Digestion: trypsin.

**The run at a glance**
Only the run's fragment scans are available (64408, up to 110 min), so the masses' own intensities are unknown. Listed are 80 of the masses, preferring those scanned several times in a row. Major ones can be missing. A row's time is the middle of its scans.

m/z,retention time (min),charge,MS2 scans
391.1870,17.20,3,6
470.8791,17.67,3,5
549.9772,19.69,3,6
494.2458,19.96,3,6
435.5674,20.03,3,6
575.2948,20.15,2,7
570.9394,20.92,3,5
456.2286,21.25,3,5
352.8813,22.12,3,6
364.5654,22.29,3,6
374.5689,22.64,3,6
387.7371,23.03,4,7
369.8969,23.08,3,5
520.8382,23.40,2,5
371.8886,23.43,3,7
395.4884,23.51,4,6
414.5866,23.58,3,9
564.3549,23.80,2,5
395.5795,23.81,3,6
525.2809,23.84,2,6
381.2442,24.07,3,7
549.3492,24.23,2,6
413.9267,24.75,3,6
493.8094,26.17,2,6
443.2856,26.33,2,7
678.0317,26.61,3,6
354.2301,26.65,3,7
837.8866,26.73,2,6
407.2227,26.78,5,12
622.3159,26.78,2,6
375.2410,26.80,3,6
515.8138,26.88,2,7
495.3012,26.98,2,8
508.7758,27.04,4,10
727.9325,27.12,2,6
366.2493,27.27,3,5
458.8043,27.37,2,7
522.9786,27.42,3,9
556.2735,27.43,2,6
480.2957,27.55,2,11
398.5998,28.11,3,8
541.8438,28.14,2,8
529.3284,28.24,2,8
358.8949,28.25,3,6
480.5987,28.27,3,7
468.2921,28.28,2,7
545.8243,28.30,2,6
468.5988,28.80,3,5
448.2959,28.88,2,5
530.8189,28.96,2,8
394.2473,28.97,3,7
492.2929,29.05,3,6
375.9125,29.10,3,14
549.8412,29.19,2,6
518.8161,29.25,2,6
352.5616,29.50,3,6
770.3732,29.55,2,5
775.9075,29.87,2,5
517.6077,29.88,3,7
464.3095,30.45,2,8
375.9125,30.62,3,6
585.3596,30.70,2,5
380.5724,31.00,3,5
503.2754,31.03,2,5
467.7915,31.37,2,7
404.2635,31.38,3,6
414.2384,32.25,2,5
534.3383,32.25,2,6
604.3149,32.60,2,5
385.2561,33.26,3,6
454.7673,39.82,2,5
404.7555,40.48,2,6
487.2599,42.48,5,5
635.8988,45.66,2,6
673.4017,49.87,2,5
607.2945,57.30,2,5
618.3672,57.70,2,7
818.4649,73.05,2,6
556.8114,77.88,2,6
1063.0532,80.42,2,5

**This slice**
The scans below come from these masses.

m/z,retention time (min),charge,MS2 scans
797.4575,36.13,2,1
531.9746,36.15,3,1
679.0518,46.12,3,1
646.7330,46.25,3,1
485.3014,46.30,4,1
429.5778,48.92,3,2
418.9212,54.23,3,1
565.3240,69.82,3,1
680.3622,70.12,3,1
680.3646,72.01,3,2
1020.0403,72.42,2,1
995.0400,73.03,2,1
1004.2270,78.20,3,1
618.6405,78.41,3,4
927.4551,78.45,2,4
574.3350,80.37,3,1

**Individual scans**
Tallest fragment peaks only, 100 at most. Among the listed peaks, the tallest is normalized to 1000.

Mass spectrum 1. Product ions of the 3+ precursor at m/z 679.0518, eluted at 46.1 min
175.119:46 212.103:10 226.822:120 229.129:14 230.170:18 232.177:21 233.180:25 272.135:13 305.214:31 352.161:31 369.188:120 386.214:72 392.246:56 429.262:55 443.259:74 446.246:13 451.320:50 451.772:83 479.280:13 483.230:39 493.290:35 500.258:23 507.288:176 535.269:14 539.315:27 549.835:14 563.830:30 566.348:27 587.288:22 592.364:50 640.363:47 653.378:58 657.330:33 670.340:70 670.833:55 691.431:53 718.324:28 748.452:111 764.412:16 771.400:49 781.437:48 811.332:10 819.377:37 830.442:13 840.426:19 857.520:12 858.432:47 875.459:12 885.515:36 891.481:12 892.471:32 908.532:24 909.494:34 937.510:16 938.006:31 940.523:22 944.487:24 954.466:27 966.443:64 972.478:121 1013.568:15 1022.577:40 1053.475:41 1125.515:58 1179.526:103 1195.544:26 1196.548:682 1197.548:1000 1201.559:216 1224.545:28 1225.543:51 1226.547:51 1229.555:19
Matched peaks:
mz,ion
451.320,y1 +K(tmtpro)
566.348,y2 +D
653.378,y3 +S
781.437,y4 +Q
909.494,y5 +Q
1022.577,y6 +I
392.246,b1 +(tmtpro)-S
479.280,b2 +S
592.364,b3 +L
691.431,b4 +V
748.452,b5 +G
885.515,b6 +H
443.259,b6^2+
1013.568,b7 +Q
507.288,b7^2+
563.830,b8^2+ +I
764.412,y4-NH3
891.481,y5-H2O
892.471,y5-NH3
446.246,y5-H2O^2+
857.520,a6
305.214,cleaved tag
Best hit: (tmtpro)-SSLVGHQIQQSDK(tmtpro)
How sure: high
Probable co-eluting peptide: (tmtpro)-SFTMSNPNR [z=2] - y1 175.119, y3 386.214, y4 500.258, b2 539.315, y5 587.288, b3 640.363, b4 771.400, y7 819.377, b5 858.432, y8 966.443, b6 972.478

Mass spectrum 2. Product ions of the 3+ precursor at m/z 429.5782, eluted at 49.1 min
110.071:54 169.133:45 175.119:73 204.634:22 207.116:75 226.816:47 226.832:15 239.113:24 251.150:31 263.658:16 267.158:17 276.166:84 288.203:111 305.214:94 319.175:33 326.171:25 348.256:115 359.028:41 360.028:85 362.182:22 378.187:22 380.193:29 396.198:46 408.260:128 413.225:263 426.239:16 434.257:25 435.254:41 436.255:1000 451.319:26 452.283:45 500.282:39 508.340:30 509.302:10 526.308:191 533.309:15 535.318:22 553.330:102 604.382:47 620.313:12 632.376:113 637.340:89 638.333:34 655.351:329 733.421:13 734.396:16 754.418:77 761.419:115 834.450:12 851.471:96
Matched peaks:
mz,ion
175.119,y1 +R
276.166,y2 +T
413.225,y3 +H
207.116,y3^2+
526.308,y4 +I
263.658,y4^2+
655.351,y5 +E
754.418,y6 +V
851.471,y7 +P
426.239,y7^2+
436.255,b1 +(tmtpro)-M
533.309,b2 +P
632.376,b3 +V
761.419,b4 +E
396.198,y3-NH3
637.340,y5-H2O
319.175,y5-H2O^2+
834.450,y7-NH3
408.260,a1
604.382,a3
733.421,a4
239.113,internal-HT
251.150,internal-IH
326.171,internal-PVE
362.182,internal-EIH-H2O
380.193,internal-EIH
110.071,imm. H
305.214,cleaved tag
Best hit: (tmtpro)-MPVEIHTR
How sure: high

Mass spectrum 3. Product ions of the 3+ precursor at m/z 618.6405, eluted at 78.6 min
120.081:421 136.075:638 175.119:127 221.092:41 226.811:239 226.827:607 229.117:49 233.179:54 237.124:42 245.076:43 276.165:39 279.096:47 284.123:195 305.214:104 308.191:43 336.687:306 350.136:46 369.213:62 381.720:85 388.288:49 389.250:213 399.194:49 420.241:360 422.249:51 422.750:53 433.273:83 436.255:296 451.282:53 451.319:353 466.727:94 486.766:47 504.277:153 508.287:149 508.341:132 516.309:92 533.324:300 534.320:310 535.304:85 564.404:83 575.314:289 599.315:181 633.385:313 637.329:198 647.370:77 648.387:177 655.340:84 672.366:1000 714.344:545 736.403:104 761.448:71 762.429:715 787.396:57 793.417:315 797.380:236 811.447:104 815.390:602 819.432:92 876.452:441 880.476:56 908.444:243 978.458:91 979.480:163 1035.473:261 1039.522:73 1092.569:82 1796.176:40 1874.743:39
Matched peaks:
mz,ion
175.119,y1 +R
276.165,y2 +T
389.250,y3 +L
504.277,y4 +D
575.314,y5 +A
672.366,y6 +P
336.687,y6^2+
819.432,y7 +F
876.452,y8 +G
1039.522,y9 +Y
436.255,b1 +(tmtpro)-M
599.315,b2 +Y
714.344,b3 +D
815.390,b4 +T
978.458,b5 +Y
1035.473,b6 +G
655.340,y6-NH3
797.380,b4-H2O
787.396,a4
221.092,internal-YG
229.117,internal-DL
279.096,internal-YD
284.123,internal-PAD
120.081,imm. F
136.075,imm. Y
305.214,cleaved tag
Best hit: (tmtpro)-MYDTYGFPADLTR
How sure: high

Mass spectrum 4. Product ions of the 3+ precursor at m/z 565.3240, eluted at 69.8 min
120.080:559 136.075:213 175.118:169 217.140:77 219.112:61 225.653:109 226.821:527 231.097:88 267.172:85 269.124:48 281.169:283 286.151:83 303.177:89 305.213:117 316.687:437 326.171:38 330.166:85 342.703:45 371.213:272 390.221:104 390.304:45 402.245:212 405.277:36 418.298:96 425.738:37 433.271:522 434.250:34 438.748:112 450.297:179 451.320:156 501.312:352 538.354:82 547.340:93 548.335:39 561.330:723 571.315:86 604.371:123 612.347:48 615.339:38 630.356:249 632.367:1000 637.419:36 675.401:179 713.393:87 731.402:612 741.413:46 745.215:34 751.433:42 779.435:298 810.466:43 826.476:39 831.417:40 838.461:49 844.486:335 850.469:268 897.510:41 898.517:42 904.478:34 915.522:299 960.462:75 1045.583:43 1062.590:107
Matched peaks:
mz,ion
175.118,y1 +R
303.177,y2 +Q
402.245,y3 +V
501.312,y4 +V
630.356,y5 +E
731.402,y6 +T
844.486,y7 +L
915.522,y8 +A
1062.590,y9 +F
433.271,b1 +(tmtpro)-Q
561.330,b2 +Q
632.367,b3 +A
779.435,b4 +F
850.469,b5 +A
286.151,y2-NH3
612.347,y5-H2O
713.393,y6-H2O
826.476,y7-H2O
897.510,y8-H2O
615.339,b3-NH3
405.277,a1
604.371,a3
219.112,internal-AF
231.097,internal-TE
330.166,internal-TEV
120.080,imm. F
305.213,cleaved tag
898.517,y8-H2O M+1
Best hit: (tmtpro)-QQAFALTEVVQR
How sure: high

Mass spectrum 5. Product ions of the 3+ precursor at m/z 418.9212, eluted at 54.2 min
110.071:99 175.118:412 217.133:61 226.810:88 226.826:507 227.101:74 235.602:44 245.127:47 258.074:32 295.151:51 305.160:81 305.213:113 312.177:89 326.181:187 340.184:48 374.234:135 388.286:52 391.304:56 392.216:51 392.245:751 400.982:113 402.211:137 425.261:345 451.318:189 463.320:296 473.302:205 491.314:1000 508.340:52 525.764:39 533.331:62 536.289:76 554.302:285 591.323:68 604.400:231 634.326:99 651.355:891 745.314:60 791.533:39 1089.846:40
Matched peaks:
mz,ion
175.118,y1 +R
312.177,y2 +H
425.261,y3 +L
554.302,y4 +E
651.355,y5 +P
326.181,y5^2+
392.245,b1 +(tmtpro)-S
491.314,b2 +V
604.400,b3 +L
295.151,y2-NH3
536.289,y4-H2O
634.326,y5-NH3
473.302,b2-H2O
463.320,a2
227.101,internal-PE
340.184,internal-LPE
110.071,imm. H
305.213,cleaved tag
Best hit: (tmtpro)-SVLPELHR
How sure: high

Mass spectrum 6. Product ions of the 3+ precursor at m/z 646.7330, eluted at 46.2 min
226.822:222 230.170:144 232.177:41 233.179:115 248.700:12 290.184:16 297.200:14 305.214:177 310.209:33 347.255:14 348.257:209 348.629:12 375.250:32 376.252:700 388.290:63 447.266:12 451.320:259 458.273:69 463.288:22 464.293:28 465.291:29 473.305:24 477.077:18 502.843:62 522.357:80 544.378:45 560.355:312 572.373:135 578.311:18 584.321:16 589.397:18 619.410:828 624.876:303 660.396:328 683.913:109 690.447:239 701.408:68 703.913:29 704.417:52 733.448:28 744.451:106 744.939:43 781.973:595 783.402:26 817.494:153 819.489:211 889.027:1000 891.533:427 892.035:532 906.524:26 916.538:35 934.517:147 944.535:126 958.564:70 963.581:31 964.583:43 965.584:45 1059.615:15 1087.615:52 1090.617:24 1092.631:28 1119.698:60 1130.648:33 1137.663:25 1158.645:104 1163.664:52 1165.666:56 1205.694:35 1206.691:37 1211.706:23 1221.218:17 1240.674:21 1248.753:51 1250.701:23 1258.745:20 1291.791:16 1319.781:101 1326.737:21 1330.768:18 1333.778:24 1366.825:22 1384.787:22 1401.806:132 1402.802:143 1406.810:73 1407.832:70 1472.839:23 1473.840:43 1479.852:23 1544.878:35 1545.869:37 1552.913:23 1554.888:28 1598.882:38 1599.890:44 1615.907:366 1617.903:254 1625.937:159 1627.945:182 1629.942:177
Matched peaks:
mz,ion
451.320,y1 +K(tmtpro)
522.357,y2 +A
619.410,y3 +P
310.209,y3^2+
690.447,y4 +A
819.489,y5 +E
934.517,y6 +D
1366.825,y7 +K(tmtpro)
683.913,y7^2+
733.448,y8^2+ +V
781.973,y9^2+ +P
376.252,b1 +(tmtpro)-A
473.305,b2 +P
572.373,b3 +V
502.843,b4^2+ +K(tmtpro)
1119.698,b5 +D
560.355,b5^2+
1248.753,b6 +E
624.876,b6^2+
1319.781,b7 +A
660.396,b7^2+
348.257,a1
544.378,a3
1291.791,a7
944.535,internal-PVK(tmtpro)DEA
305.214,cleaved tag
Best hit: (tmtpro)-APVK(tmtpro)DEAPAK(tmtpro)
How sure: high

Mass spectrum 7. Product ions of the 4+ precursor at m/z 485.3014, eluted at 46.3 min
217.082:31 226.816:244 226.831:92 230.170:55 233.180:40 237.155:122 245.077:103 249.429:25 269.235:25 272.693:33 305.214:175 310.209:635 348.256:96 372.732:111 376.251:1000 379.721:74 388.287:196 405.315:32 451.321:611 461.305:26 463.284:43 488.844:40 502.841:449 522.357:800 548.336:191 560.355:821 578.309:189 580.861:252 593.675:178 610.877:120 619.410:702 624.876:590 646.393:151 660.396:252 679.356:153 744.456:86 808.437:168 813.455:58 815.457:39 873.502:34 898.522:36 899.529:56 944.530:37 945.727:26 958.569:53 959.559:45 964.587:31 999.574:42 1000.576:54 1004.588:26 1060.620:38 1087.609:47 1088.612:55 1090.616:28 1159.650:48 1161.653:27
The same neutral mass as scan 6, at another charge and at about the same time. Recurring here: that scan's b4^2+, b5^2+, b6^2+, b7^2+, y1, y2, y3 and y3^2+.
Matched peaks:
mz,ion
451.321,y1 +K(tmtpro)
522.357,y2 +A
619.410,y3 +P
310.209,y3^2+
376.251,b1 +(tmtpro)-A
502.841,b4^2+ +PVK(tmtpro)
560.355,b5^2+ +D
624.876,b6^2+ +E
660.396,b7^2+ +A
348.256,a1
217.082,internal-DE-CO
245.077,internal-DE
548.336,internal-K(tmtpro)D
744.456,internal-PVK(tmtpro)D
873.502,internal-PVK(tmtpro)DE
305.214,cleaved tag
Best hit: (tmtpro)-APVK(tmtpro)DEAPAK(tmtpro)
How sure: high

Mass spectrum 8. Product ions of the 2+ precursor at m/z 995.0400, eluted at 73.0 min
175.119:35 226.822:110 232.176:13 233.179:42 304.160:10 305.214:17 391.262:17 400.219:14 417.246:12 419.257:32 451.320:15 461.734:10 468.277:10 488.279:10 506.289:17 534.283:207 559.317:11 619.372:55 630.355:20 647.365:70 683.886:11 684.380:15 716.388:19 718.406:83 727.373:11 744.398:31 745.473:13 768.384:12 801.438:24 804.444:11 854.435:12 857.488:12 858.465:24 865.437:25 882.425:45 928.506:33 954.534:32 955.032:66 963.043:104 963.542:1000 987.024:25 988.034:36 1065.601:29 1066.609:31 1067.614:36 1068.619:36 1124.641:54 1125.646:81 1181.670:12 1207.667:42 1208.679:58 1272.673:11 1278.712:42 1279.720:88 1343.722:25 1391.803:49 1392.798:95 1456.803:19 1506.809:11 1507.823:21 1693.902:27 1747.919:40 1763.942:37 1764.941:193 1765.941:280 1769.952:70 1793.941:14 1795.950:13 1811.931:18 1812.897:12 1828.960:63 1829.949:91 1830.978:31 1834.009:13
Matched peaks:
mz,ion
175.119,y1 +R
304.160,y2 +E
417.246,y3 +L
488.279,y4 +A
559.317,y5 +A
630.355,y6 +A
744.398,y7 +N
857.488,y8 +I
1067.614,y10 +PL
1124.641,y11 +G
419.257,b1 +(tmtpro)-N
534.283,b2 +D
647.365,b3 +I
718.406,b4 +A
865.437,b5 +M(ox)
400.219,y3-NH3
727.373,y7-NH3
1278.712,y13-CH4SO
1391.803,y14-CH4SO
801.438,b5-CH4SO
858.465,b6-CH4SO
391.262,a1
506.289,a2
619.372,a3
963.043,precursor-CH4SO^2+
305.214,cleaved tag
1068.619,y10 M+1
Best hit: (tmtpro)-NDIAM(ox)GPLINAAALER
How sure: high

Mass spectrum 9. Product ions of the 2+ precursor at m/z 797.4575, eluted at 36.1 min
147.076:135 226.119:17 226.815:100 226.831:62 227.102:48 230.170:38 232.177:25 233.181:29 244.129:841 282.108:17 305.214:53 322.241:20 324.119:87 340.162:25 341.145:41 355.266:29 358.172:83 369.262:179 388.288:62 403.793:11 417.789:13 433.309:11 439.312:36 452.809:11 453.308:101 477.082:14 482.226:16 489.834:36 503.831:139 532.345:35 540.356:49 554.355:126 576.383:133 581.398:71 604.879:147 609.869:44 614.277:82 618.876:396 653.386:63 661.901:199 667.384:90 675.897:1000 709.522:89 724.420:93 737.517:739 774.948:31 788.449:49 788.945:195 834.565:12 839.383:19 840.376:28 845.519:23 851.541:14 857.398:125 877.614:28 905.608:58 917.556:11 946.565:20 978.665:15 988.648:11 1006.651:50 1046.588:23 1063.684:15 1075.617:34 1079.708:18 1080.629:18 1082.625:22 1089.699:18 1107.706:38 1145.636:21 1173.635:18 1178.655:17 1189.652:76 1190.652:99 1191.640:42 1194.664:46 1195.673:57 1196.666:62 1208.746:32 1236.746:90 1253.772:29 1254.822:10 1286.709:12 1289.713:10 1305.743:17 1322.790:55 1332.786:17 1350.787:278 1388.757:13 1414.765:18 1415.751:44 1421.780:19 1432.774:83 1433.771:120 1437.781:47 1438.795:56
Matched peaks:
mz,ion
147.076,y1 +Q
244.129,y2 +P
358.172,y3 +N
857.398,y8
737.517,b1 +(tmtpro)-K(tmtpro)
834.565,b2 +P
905.608,b3 +A
1006.651,b4 +T
503.831,b4^2+
1107.706,b5 +T
554.355,b5^2+
1236.746,b6 +E
618.876,b6^2+
1350.787,b7 +N
675.897,b7^2+
724.420,b8^2+ +P
226.119,y2-H2O
227.102,y2-NH3
340.162,y3-H2O
341.145,y3-NH3
839.383,y8-H2O
840.376,y8-NH3
988.648,b4-H2O
1089.699,b5-H2O
609.869,b6-H2O^2+
1332.786,b7-H2O
667.384,b7-NH3^2+
709.522,a1
877.614,a3
978.665,a4
1079.708,a5
1208.746,a6
1322.790,a7
788.449,precursor-H2O^2+
788.945,precursor-NH3^2+
614.277,internal-PATTEN
305.214,cleaved tag
Best hit: (tmtpro)-K(tmtpro)PATTENPQ
How sure: high

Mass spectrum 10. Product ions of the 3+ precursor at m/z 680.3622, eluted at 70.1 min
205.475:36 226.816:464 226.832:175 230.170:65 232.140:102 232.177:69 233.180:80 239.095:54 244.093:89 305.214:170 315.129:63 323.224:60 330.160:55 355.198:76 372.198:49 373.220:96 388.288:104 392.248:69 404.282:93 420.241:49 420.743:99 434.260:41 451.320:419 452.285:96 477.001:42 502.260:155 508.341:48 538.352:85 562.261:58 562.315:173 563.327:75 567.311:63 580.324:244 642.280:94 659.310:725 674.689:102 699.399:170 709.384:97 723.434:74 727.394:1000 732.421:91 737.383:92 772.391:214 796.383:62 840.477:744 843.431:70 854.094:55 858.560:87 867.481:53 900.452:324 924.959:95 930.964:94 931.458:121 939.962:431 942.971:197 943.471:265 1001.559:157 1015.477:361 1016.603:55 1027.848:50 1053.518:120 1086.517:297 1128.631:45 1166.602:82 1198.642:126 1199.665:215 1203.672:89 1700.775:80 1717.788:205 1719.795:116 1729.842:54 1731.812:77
Matched peaks:
mz,ion
232.140,y2 +GR
562.261,y5 +SNE
659.310,y6 +P
330.160,y6^2+
772.391,y7 +L
843.431,y8 +A
900.452,y9 +G
1015.477,y10 +D
1086.517,y11 +A
392.248,b1 +(tmtpro)-S
580.324,b3 +TS
727.394,b4 +F
840.477,b5 +L
642.280,y6-NH3
562.315,b3-H2O
709.384,b4-H2O
699.399,a4
674.689,precursor-NH3^3+
244.093,internal-NE
315.129,internal-ADGA
305.214,cleaved tag
Best hit: (tmtpro)-STSFLIADGALPSNEGR
How sure: high

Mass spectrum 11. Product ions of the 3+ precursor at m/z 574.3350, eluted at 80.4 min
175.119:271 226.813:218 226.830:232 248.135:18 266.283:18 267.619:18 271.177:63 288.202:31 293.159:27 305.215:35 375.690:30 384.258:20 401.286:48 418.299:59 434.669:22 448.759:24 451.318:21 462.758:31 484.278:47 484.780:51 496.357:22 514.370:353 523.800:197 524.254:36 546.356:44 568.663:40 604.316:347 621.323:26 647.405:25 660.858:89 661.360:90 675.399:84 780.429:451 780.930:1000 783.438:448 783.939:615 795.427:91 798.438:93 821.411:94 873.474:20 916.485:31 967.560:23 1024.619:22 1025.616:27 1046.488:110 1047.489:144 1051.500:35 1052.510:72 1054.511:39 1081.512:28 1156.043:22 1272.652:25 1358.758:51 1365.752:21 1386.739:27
Matched peaks: -
Best hit: none found

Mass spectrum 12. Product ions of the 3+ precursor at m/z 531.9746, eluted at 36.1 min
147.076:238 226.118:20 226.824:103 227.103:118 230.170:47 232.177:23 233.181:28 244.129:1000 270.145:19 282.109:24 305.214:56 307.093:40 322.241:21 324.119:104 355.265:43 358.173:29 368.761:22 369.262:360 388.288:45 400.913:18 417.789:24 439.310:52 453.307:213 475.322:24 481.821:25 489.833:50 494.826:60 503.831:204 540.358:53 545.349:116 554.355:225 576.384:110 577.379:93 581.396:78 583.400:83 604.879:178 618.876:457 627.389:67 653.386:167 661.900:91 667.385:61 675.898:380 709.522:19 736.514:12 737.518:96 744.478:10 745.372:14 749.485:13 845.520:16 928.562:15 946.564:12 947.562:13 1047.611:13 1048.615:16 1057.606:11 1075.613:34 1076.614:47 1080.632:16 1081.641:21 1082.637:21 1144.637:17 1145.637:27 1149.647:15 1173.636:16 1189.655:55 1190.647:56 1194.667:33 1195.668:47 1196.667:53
Same neutral mass as scan 9, at another charge and at about the same time. Recurring here: scan 9's b1, b4^2+, b5^2+, b6^2+, b7^2+, y1, y2 and y3.
Matched peaks:
mz,ion
147.076,y1 +Q
244.129,y2 +P
358.173,y3 +N
737.518,b1 +(tmtpro)-K(tmtpro)
369.262,b1^2+
417.789,b2^2+ +P
453.307,b3^2+ +A
503.831,b4^2+ +T
554.355,b5^2+ +T
618.876,b6^2+ +E
675.898,b7^2+ +N
226.118,y2-H2O
227.103,y2-NH3
494.826,b4-H2O^2+
545.349,b5-H2O^2+
667.385,b7-NH3^2+
709.522,a1
270.145,internal-PAT
305.214,cleaved tag
Best hit: (tmtpro)-K(tmtpro)PATTENPQ
How sure: high

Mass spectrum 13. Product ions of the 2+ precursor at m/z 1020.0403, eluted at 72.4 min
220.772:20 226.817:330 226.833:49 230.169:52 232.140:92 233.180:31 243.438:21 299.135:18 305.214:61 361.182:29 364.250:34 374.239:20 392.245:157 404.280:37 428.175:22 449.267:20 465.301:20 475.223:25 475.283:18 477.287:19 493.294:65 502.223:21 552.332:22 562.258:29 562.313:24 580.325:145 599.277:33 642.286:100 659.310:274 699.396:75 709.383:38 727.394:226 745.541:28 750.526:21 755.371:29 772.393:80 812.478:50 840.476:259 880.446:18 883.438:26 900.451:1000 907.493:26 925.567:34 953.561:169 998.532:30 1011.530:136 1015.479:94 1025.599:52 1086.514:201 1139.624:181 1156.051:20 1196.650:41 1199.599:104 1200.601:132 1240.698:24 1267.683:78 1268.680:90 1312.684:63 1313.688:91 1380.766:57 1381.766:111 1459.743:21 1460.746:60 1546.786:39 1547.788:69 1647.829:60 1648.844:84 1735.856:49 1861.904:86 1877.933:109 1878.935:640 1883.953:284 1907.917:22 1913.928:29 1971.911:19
The same neutral mass as scan 10, in a different charge state, but 2 min later. The peaks in common include scan 10's b5, y2, y5, y6, y7, y9, y10 and y11.
Matched peaks:
mz,ion
232.140,y2 +GR
361.182,y3 +E
475.223,y4 +N
562.258,y5 +S
659.310,y6 +P
772.393,y7 +L
900.451,y9 +GA
1015.479,y10 +D
1086.514,y11 +A
1199.599,y12 +I
1312.684,y13 +L
1459.743,y14 +F
1546.786,y15 +S
1647.829,y16 +T
392.245,b1 +(tmtpro)-S
493.294,b2 +T
580.325,b3 +S
727.394,b4 +F
840.476,b5 +L
953.561,b6 +I
1139.624,b8 +AD
1196.650,b9 +G
1267.683,b10 +A
1380.766,b11 +L
642.286,y6-NH3
755.371,y7-NH3
475.283,b2-H2O
562.313,b3-H2O
709.383,b4-H2O
364.250,a1
465.301,a2
552.332,a3
699.396,a4
812.478,a5
925.567,a6
1011.530,precursor-NH3^2+
299.135,internal-PSN
428.175,internal-PSNE
305.214,cleaved tag
1200.601,y12 M+1
1268.680,b10 M+1
1313.688,y13 M+1
1547.788,y15 M+1
1648.844,y16 M+1
Best hit: (tmtpro)-STSFLIADGALPSNEGR
How sure: high

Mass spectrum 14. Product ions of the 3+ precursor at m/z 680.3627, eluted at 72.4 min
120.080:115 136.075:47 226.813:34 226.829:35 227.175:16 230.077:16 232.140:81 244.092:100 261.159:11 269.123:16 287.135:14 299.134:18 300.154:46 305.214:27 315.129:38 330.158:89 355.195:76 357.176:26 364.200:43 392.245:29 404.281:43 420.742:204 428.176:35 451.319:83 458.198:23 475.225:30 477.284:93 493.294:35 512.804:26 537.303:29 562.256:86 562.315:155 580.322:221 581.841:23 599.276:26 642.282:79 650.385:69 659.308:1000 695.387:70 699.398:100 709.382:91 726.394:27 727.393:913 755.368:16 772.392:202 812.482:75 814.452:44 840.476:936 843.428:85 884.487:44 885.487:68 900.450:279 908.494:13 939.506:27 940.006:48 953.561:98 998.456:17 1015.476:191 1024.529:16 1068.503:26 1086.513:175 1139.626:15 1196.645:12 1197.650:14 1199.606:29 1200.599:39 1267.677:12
Same neutral mass as scan 13, in a different charge state and at about the same time. Recurring here: that scan's y4, y5, y6, y7, y9, y10, y11 and y12.
Matched peaks:
mz,ion
232.140,y2 +GR
475.225,y4 +NE
562.256,y5 +S
659.308,y6 +P
330.158,y6^2+
772.392,y7 +L
843.428,y8 +A
900.450,y9 +G
1015.476,y10 +D
1086.513,y11 +A
1199.606,y12 +I
392.245,b1 +(tmtpro)-S
493.294,b2 +T
580.322,b3 +S
727.393,b4 +F
840.476,b5 +L
953.561,b6 +I
1139.626,b8 +AD
1196.645,b9 +G
1267.677,b10 +A
458.198,y4-NH3
642.282,y6-NH3
755.368,y7-NH3
998.456,y10-NH3
1068.503,y11-H2O
562.315,b3-H2O
709.382,b4-H2O
699.398,a4
812.482,a5
227.175,internal-LI
244.092,internal-NE
261.159,internal-FL
299.134,internal-PSN
300.154,internal-IAD
315.129,internal-ADGA
357.176,internal-IADG
428.176,internal-PSNE
120.080,imm. F
305.214,cleaved tag
1197.650,b9 M+1
1200.599,y12 M+1
Best hit: (tmtpro)-STSFLIADGALPSNEGR
How sure: high

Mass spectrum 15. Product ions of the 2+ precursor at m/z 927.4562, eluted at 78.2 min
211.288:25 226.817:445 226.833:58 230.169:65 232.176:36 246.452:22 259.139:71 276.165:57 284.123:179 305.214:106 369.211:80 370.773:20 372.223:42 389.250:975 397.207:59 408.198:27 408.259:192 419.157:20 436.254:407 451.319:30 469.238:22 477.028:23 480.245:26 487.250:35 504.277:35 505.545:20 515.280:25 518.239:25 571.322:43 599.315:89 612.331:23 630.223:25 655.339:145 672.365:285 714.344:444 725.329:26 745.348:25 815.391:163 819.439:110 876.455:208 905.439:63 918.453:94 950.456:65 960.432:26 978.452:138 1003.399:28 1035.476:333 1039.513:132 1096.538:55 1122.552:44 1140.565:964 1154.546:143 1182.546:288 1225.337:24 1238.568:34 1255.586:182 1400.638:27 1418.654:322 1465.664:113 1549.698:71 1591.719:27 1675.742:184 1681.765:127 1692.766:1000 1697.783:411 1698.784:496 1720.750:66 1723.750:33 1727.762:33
The same neutral mass as scan 3, at another charge and at about the same time. Shared peaks include scan 3's b6, y2, y3, y4, y6, y7, y8 and y9.
Matched peaks:
mz,ion
276.165,y2 +TR
389.250,y3 +L
504.277,y4 +D
672.365,y6 +PA
819.439,y7 +F
876.455,y8 +G
1039.513,y9 +Y
1140.565,y10 +T
1255.586,y11 +D
1418.654,y12 +Y
436.254,b1 +(tmtpro)-M
599.315,b2 +Y
714.344,b3 +D
815.391,b4 +T
978.452,b5 +Y
1035.476,b6 +G
1182.546,b7 +F
1465.664,b10 +PAD
259.139,y2-NH3
372.223,y3-NH3
487.250,y4-NH3
655.339,y6-NH3
1122.552,y10-H2O
1238.568,y11-NH3
1400.638,y12-H2O
408.259,a1
571.322,a2
950.456,a5
1154.546,a7
918.453,precursor-H2O^2+
284.123,internal-PAD
397.207,internal-PADL
305.214,cleaved tag
Best hit: (tmtpro)-MYDTYGFPADLTR
How sure: high

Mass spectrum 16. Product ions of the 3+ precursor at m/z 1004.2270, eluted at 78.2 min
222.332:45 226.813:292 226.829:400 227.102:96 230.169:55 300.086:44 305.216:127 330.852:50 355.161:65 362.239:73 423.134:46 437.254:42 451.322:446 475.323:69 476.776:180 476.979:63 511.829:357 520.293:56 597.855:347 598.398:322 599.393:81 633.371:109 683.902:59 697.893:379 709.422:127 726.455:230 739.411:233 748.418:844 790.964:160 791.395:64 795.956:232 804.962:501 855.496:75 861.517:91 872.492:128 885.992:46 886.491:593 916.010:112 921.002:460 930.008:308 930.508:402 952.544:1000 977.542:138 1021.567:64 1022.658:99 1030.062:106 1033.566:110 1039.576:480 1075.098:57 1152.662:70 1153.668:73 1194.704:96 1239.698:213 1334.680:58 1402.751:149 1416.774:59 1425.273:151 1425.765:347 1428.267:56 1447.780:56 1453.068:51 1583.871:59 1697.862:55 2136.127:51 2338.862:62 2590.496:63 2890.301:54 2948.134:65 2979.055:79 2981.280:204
Matched peaks:
mz,ion
451.322,y1 +K(tmtpro)
598.398,y2 +F
726.455,y3 +Q
855.496,y4 +E
952.544,y5 +P
476.776,y5^2+
1039.576,y6 +S
520.293,y6^2+
1152.662,y7 +L
1239.698,y8 +S
1402.751,y9 +Y
362.239,b1 +(tmtpro)-G
475.323,b2 +I
1022.658,b4 +K(tmtpro)D
511.829,b4^2+
1194.704,b6 +GD
597.855,b6^2+
633.371,b7^2+ +A
697.893,b8^2+ +E
748.418,b9^2+ +T
804.962,b10^2+ +L
886.491,b11^2+ +Y
930.008,b12^2+ +S
1030.062,b14^2+ +LS
709.422,y3-NH3
1021.567,y6-H2O
739.411,b9-H2O^2+
795.956,b10-H2O^2+
921.002,b12-H2O^2+
977.542,b13-H2O^2+
227.102,internal-PE
355.161,internal-PEQ
305.216,cleaved tag
930.508,b12^2+ M+1
1153.668,y7 M+1
Best hit: (tmtpro)-GIK(tmtpro)DGDAETLYSLSPEQFK(tmtpro)
How sure: high

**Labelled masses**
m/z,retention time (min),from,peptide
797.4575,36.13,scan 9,(tmtpro)-K(tmtpro)PATTENPQ
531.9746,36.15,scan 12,(tmtpro)-K(tmtpro)PATTENPQ
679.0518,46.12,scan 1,(tmtpro)-SSLVGHQIQQSDK(tmtpro)
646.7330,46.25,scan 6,(tmtpro)-APVK(tmtpro)DEAPAK(tmtpro)
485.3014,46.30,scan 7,(tmtpro)-APVK(tmtpro)DEAPAK(tmtpro)
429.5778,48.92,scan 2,(tmtpro)-MPVEIHTR
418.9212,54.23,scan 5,(tmtpro)-SVLPELHR
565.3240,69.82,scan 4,(tmtpro)-QQAFALTEVVQR
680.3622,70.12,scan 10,(tmtpro)-STSFLIADGALPSNEGR
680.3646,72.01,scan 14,(tmtpro)-STSFLIADGALPSNEGR
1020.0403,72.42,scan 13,(tmtpro)-STSFLIADGALPSNEGR
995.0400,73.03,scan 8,(tmtpro)-NDIAM(ox)GPLINAAALER
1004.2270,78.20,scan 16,(tmtpro)-GIK(tmtpro)DGDAETLYSLSPEQFK(tmtpro)
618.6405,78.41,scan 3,(tmtpro)-MYDTYGFPADLTR
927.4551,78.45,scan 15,(tmtpro)-MYDTYGFPADLTR
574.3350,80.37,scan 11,unknown